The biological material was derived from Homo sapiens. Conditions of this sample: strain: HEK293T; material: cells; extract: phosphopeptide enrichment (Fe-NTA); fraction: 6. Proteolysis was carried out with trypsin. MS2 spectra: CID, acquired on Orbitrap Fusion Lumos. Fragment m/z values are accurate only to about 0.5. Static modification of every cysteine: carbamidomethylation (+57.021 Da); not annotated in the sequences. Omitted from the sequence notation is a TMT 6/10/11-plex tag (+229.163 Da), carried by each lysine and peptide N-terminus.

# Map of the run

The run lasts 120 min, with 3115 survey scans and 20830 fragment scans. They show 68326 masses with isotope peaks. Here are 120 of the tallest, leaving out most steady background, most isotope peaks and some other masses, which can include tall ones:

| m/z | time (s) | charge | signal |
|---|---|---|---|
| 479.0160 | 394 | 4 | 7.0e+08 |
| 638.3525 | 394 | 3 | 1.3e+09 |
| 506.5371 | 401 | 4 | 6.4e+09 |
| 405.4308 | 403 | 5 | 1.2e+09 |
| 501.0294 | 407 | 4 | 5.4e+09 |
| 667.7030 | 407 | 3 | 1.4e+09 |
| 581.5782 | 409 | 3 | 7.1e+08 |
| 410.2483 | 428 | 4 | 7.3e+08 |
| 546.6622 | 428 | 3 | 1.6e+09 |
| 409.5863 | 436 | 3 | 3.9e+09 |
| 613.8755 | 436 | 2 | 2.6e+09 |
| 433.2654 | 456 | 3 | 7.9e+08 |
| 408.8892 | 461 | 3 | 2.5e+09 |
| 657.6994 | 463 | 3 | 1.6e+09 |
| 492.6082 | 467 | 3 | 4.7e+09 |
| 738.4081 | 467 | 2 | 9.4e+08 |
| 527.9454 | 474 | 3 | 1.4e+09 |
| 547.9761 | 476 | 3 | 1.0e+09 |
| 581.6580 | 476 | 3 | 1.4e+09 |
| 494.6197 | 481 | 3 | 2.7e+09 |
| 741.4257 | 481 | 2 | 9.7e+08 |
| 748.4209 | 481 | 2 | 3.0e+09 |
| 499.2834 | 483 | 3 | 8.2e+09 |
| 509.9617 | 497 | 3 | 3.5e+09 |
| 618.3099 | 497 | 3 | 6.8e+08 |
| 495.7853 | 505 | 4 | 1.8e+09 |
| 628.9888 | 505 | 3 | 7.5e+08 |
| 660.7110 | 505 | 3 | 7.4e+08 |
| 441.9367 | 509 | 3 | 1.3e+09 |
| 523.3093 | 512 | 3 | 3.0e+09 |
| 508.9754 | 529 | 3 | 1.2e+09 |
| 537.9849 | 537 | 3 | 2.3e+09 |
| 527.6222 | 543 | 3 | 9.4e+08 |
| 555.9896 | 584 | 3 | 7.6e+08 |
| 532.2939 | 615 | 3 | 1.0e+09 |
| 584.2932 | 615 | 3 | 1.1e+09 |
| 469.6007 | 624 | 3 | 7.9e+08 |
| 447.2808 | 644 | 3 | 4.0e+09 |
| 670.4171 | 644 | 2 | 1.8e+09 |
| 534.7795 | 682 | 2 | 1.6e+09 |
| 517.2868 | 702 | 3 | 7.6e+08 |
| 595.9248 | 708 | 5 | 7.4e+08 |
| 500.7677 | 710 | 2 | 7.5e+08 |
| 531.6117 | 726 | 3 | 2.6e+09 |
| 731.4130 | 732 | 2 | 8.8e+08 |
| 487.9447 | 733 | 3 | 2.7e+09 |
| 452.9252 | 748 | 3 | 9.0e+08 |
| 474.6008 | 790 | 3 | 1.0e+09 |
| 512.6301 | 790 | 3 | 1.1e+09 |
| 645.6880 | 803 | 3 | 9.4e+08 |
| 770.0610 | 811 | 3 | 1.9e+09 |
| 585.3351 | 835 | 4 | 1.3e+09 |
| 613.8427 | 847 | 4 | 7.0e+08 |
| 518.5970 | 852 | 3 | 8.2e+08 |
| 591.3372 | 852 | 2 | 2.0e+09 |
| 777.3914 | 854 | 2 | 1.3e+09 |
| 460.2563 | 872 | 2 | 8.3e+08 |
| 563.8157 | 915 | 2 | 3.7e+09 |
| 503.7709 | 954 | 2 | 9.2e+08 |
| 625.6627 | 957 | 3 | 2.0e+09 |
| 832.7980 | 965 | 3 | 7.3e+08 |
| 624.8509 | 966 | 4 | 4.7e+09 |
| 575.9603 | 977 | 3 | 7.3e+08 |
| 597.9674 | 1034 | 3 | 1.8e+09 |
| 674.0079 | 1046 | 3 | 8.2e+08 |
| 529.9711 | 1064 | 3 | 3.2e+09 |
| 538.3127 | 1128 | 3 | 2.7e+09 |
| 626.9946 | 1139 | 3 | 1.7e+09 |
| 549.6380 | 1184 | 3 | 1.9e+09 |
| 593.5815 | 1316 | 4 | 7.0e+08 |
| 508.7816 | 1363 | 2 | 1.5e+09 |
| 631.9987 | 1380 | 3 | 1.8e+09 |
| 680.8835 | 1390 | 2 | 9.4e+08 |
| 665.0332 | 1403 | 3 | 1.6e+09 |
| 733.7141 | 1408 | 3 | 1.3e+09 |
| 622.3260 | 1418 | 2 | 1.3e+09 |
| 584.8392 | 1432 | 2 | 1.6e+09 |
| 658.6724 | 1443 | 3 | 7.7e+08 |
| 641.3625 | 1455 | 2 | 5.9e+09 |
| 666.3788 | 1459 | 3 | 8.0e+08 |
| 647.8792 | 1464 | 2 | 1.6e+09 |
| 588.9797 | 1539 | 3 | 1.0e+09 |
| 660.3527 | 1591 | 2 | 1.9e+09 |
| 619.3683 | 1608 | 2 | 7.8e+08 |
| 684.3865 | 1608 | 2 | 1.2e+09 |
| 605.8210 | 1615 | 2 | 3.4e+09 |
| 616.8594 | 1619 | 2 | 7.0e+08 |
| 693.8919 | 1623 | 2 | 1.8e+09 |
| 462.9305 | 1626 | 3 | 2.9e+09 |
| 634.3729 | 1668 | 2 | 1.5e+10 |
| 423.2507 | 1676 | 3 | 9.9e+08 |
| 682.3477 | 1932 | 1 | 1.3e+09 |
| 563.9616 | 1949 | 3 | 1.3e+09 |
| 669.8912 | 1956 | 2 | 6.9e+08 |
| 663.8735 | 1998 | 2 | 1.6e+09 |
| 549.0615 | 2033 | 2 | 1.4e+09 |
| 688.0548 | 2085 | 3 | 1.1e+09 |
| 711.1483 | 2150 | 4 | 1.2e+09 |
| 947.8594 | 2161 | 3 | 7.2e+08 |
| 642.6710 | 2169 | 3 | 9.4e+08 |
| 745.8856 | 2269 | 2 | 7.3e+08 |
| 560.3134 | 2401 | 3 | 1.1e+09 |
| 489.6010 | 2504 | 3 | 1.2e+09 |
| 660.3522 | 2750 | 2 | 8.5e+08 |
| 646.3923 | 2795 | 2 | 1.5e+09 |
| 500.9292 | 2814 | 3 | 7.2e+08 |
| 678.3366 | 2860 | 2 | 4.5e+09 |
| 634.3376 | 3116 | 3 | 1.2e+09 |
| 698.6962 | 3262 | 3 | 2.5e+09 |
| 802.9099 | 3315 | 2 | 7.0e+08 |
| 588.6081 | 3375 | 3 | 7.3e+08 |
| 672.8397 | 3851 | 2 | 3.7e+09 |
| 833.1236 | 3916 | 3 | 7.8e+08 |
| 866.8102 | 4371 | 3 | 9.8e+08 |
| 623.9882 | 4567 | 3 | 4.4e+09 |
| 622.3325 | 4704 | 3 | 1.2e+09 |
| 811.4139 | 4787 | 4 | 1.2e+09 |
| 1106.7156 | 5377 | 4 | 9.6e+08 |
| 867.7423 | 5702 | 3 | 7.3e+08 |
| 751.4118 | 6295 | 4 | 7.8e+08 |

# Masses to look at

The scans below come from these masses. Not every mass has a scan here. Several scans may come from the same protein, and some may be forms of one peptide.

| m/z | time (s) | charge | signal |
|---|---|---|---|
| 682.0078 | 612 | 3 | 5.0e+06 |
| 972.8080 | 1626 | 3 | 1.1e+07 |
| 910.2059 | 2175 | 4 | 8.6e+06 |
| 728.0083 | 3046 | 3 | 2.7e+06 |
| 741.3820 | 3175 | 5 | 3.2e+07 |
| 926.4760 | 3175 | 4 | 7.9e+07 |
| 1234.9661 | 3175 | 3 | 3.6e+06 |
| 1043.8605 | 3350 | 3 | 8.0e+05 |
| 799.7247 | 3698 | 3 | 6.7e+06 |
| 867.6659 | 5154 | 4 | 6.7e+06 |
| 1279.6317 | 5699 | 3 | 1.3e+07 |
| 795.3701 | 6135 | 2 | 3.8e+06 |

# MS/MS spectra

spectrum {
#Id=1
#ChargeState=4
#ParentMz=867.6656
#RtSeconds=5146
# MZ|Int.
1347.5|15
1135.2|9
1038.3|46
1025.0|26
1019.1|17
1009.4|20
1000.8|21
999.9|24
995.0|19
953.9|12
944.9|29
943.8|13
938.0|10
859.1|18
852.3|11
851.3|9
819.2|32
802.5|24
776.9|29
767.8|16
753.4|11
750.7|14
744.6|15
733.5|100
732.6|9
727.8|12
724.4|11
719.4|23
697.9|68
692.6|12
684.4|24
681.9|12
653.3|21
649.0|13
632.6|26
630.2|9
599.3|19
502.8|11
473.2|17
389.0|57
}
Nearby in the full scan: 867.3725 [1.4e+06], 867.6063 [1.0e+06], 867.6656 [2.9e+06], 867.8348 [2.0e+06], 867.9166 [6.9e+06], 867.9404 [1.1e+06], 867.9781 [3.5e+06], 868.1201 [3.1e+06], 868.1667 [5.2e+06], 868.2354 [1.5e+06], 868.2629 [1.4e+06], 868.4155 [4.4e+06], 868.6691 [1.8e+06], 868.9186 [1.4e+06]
Peptide: S(+79.97)PDLEASLDTLENNCHVGSDIDFRPK
P(correct): 90%
Other possibilities: -
Protein: Chromatin assembly factor 1 subunit A (CHAF1A, Q13111)
What each peak is:
| m/z | ion |
|---|---|
| 389.0 | y4^2+ |
| 944.9 | y14^2+ |
| 632.6 | y9^2+ |
| 1009.4 | b7 |
| 473.2 | y2 |
| 744.6 | y17^3+ |
| 750.7 | y11^2+ |
| 953.9 | y23^3+ |
| 681.9 | y10^2+ |
| 502.8 | y6^2+ |
| 753.4 | b5-H3PO4 |
| 630.2 | y14^3+ |
| 851.3 | b5 |

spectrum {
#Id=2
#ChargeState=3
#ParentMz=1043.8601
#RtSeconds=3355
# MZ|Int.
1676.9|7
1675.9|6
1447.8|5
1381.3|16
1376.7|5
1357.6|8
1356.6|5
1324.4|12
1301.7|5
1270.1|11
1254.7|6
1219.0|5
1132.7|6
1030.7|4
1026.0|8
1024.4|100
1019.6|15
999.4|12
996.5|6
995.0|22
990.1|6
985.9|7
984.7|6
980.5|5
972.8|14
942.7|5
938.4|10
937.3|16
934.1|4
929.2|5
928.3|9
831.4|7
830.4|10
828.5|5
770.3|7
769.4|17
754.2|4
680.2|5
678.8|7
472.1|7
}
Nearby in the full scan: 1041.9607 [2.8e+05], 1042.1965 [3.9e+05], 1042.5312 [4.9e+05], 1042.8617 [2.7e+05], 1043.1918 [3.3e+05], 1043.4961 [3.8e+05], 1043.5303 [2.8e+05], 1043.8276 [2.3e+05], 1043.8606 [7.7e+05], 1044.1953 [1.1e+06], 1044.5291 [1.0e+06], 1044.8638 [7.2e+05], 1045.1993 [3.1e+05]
Peptide: QNPSLPAPQTLAGGNPETAQPHAGT(+79.97)LPR
P(correct): 90%
Other possibilities: QNPSLPAPQTLAGGNPET(+79.97)AQPHAGTLPR, probability 10%
The doubt is over which residue is modified.
Protein: Rho GTPase-activating protein 17 (ARHGAP17, Q68EM7)
What each peak is, taking the likeliest candidate:
| m/z | ion |
|---|---|
| 769.4 | b5 |
| 937.3 | b7 |
| 999.4 | y20-H3PO4^2+ |
| 1324.4 | b25-H3PO4^2+ |
| 830.4 | y8-H3PO4 |
| 938.4 | b7 iso1 |
| 928.3 | y8 |
| 1357.6 | y12 |
| 678.8 | y13-H3PO4^2+ |
| 472.1 | b2 |
| 770.3 | b5 iso1 |
| 1676.9 | b15 iso1 |
| 984.7 | y19^2+ |
| 1675.9 | b15 |
| 1447.8 | b12 |
| 929.2 | y8 iso1 |
| 1376.7 | b11 |
| 828.5 | y17-H3PO4^2+ |
| 1356.6 | y13-H3PO4 |
| 934.1 | y18^2+ |

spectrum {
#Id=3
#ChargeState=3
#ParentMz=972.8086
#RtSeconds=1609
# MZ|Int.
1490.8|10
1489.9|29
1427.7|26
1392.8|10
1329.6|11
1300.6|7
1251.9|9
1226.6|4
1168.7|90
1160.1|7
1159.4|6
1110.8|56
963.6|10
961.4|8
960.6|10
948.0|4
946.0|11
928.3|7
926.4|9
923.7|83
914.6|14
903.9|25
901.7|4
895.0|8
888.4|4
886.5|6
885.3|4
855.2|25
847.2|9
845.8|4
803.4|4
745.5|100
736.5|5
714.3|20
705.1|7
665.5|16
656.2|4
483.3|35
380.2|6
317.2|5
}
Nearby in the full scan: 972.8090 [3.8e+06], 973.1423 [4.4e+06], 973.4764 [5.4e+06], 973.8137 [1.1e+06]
Peptide: SPS(+79.97)PPTQHTGQPPGQPSAPSQLSAPR
P(correct): 65%
Other possibilities: SPSPPTQHT(+79.97)GQPPGQPSAPSQLSAPR, probability 10%; S(+79.97)PSPPTQHTGQPPGQPSAPSQLSAPR, probability 10%; SPSPPT(+79.97)QHTGQPPGQPSAPSQLSAPR, probability 10%
The doubt is over which residue is modified.
Protein: Rho GTPase-activating protein 17 (ARHGAP17, Q68EM7)
What each peak is, taking the likeliest candidate:
| m/z | ion |
|---|---|
| 745.5 | y15^2+ |
| 1168.7 | y23^2+ |
| 1110.8 | y11 |
| 483.3 | b3-H3PO4 |
| 1489.9 | y15 |
| 1427.7 | b11 |
| 855.2 | b15-H3PO4^2+ |
| 903.9 | b15^2+ or b16-H3PO4^2+ |
| 714.3 | b11^2+ or b12-H3PO4^2+ |
| 665.5 | b11-H3PO4^2+ |
| 1329.6 | b11-H3PO4 |
| 1392.8 | y14 |
| 1490.8 | y15 iso1 |
| 926.4 | y9 |
| 1251.9 | y25-H3PO4^2+ or y24^2+ |
| 895.0 | b15-H2O^2+ |
| 1300.6 | y25^2+ |
| 736.5 | y15-H2O^2+ |
| 317.2 | b1 |
| 948.0 | y19-H2O^2+ |
| 888.4 | y18^2+ |

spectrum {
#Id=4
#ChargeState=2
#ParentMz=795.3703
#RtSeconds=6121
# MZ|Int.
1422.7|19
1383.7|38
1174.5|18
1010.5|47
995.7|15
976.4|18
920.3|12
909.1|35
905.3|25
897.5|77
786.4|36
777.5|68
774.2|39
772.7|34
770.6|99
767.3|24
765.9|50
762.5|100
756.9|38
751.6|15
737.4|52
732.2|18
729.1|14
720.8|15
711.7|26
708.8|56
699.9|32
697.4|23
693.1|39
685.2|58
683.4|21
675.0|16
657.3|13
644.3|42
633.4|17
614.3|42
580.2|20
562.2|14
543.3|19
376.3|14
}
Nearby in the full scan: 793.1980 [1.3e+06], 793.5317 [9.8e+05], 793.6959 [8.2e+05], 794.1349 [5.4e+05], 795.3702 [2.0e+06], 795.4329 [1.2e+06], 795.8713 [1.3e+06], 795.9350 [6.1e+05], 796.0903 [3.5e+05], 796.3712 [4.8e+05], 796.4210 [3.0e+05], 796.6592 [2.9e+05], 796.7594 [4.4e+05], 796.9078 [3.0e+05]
Peptide: none found

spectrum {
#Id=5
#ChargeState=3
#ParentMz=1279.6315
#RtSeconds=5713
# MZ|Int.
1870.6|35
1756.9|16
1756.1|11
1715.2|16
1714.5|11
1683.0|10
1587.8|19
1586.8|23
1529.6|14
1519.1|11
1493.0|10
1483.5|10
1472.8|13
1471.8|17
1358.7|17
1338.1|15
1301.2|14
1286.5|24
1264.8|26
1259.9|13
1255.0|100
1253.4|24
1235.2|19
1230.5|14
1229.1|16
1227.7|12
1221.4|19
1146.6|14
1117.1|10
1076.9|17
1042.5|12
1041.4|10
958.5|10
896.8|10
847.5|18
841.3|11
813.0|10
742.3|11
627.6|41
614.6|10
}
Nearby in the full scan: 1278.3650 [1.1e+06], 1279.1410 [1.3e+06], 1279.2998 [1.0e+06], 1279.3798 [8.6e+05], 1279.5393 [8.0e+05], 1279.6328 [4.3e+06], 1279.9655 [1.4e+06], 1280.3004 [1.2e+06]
Peptide: IETSIGQSTVIIDLTEDS(+79.97)NEQPDSLVDHNK isolated at M+1
P(correct): 75%
Other possibilities: IETSIGQSTVIIDLTEDS(+79.97)N(+0.98)EQPDSLVDHNK, probability 5%
The 1 Da shift has two readings: isotope or deamidation.
Protein: Chromatin assembly factor 1 subunit A (CHAF1A, Q13111), if the peptide is right
What each peak is, taking the likeliest candidate:
| m/z | ion |
|---|---|
| 627.6 | y9^2+ or y3 |
| 1586.8 | b13 |
| 1587.8 | b13 iso1 |
| 847.5 | y13-H3PO4^2+ |
| 1471.8 | b12 |
| 1358.7 | b11 |
| 1076.9 | y17-H3PO4^2+ |
| 1230.5 | y19-H2O^2+ |
| 1146.6 | b9 |
| 1472.8 | b12 iso1 |
| 742.3 | y4 |
| 841.3 | y5 |
| 958.5 | b7 |
| 1483.5 | y25-H3PO4^2+ |
| 1041.4 | y7 |
| 1683.0 | y28^2+ or b14-NH3 |
| 813.0 | y12^2+ |

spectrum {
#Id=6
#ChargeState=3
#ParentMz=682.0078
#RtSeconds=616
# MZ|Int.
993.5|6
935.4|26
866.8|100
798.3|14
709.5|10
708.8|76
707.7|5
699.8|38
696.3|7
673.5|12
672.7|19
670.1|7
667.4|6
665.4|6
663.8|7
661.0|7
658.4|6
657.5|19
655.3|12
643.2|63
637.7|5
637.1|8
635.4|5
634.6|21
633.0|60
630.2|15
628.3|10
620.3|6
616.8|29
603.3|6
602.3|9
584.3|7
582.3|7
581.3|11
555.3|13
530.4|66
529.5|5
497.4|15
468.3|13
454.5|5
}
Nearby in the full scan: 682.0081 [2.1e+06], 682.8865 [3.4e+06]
Peptide: SPSEPAHPEATT(+79.97)PGK
P(correct): 95%
Other possibilities: -
Protein: MPN domain-containing protein (MPND, Q8N594)
What each peak is:
| m/z | ion |
|---|---|
| 708.8 | b12-H3PO4^2+ |
| 530.4 | y3 |
| 616.8 | b10^2+ |
| 935.4 | b7 |
| 630.2 | b4 |
| 798.3 | b6 |
| 555.3 | y8^2+ |
| 468.3 | b7^2+ |
| 581.3 | b9^2+ |
| 602.3 | a4 |
| 667.4 | b11^2+ |

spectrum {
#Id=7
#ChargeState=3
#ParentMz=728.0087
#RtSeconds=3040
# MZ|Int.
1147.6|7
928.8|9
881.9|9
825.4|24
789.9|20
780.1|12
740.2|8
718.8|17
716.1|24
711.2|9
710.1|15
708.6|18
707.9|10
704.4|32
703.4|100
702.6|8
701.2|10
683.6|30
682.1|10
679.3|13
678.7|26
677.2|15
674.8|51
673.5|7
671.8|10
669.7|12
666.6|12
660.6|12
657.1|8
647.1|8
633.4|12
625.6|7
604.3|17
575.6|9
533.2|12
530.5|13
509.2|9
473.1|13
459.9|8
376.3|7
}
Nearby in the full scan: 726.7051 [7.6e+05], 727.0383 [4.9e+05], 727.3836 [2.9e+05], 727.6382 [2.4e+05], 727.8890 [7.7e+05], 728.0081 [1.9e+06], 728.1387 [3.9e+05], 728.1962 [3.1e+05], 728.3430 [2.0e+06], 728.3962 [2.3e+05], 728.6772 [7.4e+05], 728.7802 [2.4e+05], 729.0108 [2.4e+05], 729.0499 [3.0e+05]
Peptide: HSNS(+79.97)NSVDDTIVALNMR
P(correct): 70%
Other possibilities: HSNSNS(+79.97)VDDTIVALNMR, probability 20%; HS(+79.97)NSNSVDDTIVALNMR, probability 10%
The doubt is over which residue is modified.
Protein: Nuclear pore complex protein Nup98-Nup96 (NUP98, P52948)
What each peak is, taking the likeliest candidate:
| m/z | ion |
|---|---|
| 703.4 | y6 |
| 674.8 | b10-H2O^2+ |
| 704.4 | y6 iso1 |
| 683.6 | b10^2+ |
| 825.4 | b13^2+ |
| 789.9 | b12^2+ |
| 604.3 | y5 |
| 533.2 | y4 |
| 633.4 | b9^2+ |
| 575.6 | b8^2+ |
| 881.9 | b14^2+ |
| 740.2 | b11^2+ |
| 1147.6 | y10 |
| 376.3 | b5-H3PO4^2+ |

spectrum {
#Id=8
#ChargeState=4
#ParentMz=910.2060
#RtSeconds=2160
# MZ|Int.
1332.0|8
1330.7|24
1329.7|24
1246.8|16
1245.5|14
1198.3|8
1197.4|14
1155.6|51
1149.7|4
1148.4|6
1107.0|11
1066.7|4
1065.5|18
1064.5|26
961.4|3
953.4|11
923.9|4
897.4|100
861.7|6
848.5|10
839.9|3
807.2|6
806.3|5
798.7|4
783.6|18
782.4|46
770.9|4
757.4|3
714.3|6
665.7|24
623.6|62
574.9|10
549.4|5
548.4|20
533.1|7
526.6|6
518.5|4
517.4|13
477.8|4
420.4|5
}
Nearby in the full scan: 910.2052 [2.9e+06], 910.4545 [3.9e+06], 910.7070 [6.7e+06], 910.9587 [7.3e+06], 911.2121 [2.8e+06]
Peptide: APQQQPPPQQPPPPQPPPQQPPPPPSYS(+79.97)PAR
P(correct): 80%
Other possibilities: APQQQPPPQQPPPPQPPPQQPPPPPS(+79.97)YSPAR, probability 10%
The doubt is over which residue is modified.
Protein: Heterogeneous nuclear ribonucleoprotein U-like protein 1 (HNRNPUL1, Q9BUJ2)
What each peak is, taking the likeliest candidate:
| m/z | ion |
|---|---|
| 897.4 | y16^2+ |
| 623.6 | y11^2+ |
| 782.4 | b5 |
| 1329.7 | b10 |
| 665.7 | b10^2+ |
| 1330.7 | b10 iso1 |
| 783.6 | b5 iso1 |
| 1245.5 | y11 |
| 1197.4 | b20^2+ |
| 1107.0 | y20^2+ |
| 953.4 | y9-H3PO4 |
| 574.9 | y10^2+ |
| 848.5 | y15^2+ |
| 1148.4 | y10 |

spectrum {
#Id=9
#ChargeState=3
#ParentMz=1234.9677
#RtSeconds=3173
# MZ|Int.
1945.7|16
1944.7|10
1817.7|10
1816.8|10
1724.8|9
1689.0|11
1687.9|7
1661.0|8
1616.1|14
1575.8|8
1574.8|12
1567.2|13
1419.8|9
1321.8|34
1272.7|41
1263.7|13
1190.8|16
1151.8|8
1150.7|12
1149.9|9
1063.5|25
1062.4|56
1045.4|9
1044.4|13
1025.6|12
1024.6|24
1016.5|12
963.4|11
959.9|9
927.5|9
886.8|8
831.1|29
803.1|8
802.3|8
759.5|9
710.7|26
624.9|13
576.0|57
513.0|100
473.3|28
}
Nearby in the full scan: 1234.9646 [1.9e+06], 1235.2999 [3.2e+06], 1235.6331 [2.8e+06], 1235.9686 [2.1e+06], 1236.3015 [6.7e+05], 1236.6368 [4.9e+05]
Peptide: AESSSGGGTVPSSAGILEQGPSPGDGS(+79.97)PPKPK
P(correct): 98%
Other possibilities: -
Protein: Rho GTPase-activating protein 17 (ARHGAP17, Q68EM7)
What each peak is:
| m/z | ion |
|---|---|
| 513.0 | y5^2+ |
| 576.0 | y7-H3PO4^2+ |
| 1062.4 | b10 |
| 1272.7 | y21^2+ |
| 831.1 | y13-H3PO4^2+ |
| 473.3 | y2 |
| 1063.5 | b10 iso1 |
| 1024.6 | y5 |
| 1616.1 | b30^2+ |
| 1044.4 | b10-H2O |
| 1263.7 | y21-H2O^2+ |
| 624.9 | y7^2+ |
| 1567.2 | b30-H3PO4^2+ |
| 1025.6 | y5 iso1 |
| 1574.8 | b16 |
| 1016.5 | y16-H3PO4^2+ |
| 963.4 | b9 |
| 1816.8 | b18 |
| 1817.7 | b18 iso1 |
| 759.5 | y10^2+ |
| 1045.4 | b10-H2O iso1 |
| 1149.9 | y18^2+ |
| 959.9 | y15-H3PO4^2+ |
| 927.5 | y4 |
| 1419.8 | y10-H3PO4 |
| 1575.8 | b16 iso1 |
| 803.1 | y11^2+ |
| 802.3 | y12-H3PO4^2+ |
| 1687.9 | b17 |

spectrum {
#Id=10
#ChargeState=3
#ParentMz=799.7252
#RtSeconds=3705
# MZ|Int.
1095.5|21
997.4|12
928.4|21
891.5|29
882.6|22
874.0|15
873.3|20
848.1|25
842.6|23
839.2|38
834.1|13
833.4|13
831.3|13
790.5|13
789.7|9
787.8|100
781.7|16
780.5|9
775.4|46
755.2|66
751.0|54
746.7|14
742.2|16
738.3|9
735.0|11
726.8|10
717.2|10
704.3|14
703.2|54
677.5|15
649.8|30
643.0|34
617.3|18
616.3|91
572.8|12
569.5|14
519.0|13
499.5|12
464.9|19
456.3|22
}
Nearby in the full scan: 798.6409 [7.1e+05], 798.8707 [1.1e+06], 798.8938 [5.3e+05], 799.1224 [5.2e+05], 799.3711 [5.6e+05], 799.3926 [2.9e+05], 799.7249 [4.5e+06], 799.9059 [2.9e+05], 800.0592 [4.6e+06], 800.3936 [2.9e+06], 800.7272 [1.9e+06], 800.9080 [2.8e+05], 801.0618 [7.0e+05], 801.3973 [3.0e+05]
Peptide: LIPNATGTGTFS(+79.97)PGASPGSEAR
P(correct): 75%
Other possibilities: LIPNATGTGT(+79.97)FSPGASPGSEAR, probability 15%; LIPNATGT(+79.97)GTFSPGASPGSEAR, probability 5%
The doubt is over which residue is modified.
Protein: Serine/threonine-protein kinase N1 (PKN1, Q16512)
What each peak is, taking the likeliest candidate:
| m/z | ion |
|---|---|
| 616.3 | y6 |
| 703.2 | y7 |
| 751.0 | y15^2+ |
| 839.2 | b15-H2O^2+ or b6 |
| 643.0 | b11-H2O^2+ |
| 848.1 | b15^2+ |
| 842.6 | b16-H3PO4^2+ |
| 456.3 | b2 |
| 882.6 | b16-H2O^2+ |
| 928.4 | y10 |
| 1095.5 | y11 |
| 464.9 | y10^2+ |
| 617.3 | y6 iso1 |
| 874.0 | y19-H3PO4^2+ |
| 704.3 | y7 iso1 |
| 831.3 | y9 |
| 572.8 | y12-H3PO4^2+ |
| 499.5 | y11-H3PO4^2+ or b8^2+ |
| 997.4 | b8 or y11-H3PO4 |
| 735.0 | b13-H3PO4^2+ |
| 738.3 | b5 |

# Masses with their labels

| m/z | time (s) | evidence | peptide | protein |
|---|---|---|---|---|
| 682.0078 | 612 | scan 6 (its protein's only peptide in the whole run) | SPSEPAHPEATT(+79.97)PGK | MPND (rests on one peptide) |
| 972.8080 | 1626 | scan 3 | SPS(+79.97)PPTQHTGQPPGQPSAPSQLSAPR (site uncertain) | ARHGAP17 |
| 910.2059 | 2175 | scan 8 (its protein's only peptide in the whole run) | APQQQPPPQQPPPPQPPPQQPPPPPSYS(+79.97)PAR (site uncertain) | HNRNPUL1 (rests on one peptide) |
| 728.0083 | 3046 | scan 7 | HSNS(+79.97)NSVDDTIVALNMR (site uncertain) | NUP98 |
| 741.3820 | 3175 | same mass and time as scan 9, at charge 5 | AESSSGGGTVPSSAGILEQGPSPGDGS(+79.97)PPKPK | ARHGAP17 |
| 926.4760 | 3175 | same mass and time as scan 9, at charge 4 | AESSSGGGTVPSSAGILEQGPSPGDGS(+79.97)PPKPK | ARHGAP17 |
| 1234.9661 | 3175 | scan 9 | AESSSGGGTVPSSAGILEQGPSPGDGS(+79.97)PPKPK | ARHGAP17 |
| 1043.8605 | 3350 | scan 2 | QNPSLPAPQTLAGGNPETAQPHAGT(+79.97)LPR (site uncertain) | ARHGAP17 |
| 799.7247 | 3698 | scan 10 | LIPNATGTGTFS(+79.97)PGASPGSEAR (site uncertain) | PKN1 |
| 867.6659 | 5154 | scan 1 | S(+79.97)PDLEASLDTLENNCHVGSDIDFRPK | CHAF1A |
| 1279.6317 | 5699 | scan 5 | IETSIGQSTVIIDLTEDS(+79.97)NEQPDSLVDHNK isolated at M+1 (uncertain) | CHAF1A, if the peptide is right |
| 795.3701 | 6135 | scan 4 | unknown | - |

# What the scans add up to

- Scans 2, 3 and 9: 3 peptides of Rho GTPase-activating protein 17 (ARHGAP17, Q68EM7). These scans cover residues 549-580, 674-699 and 769-796 of its 881 residues.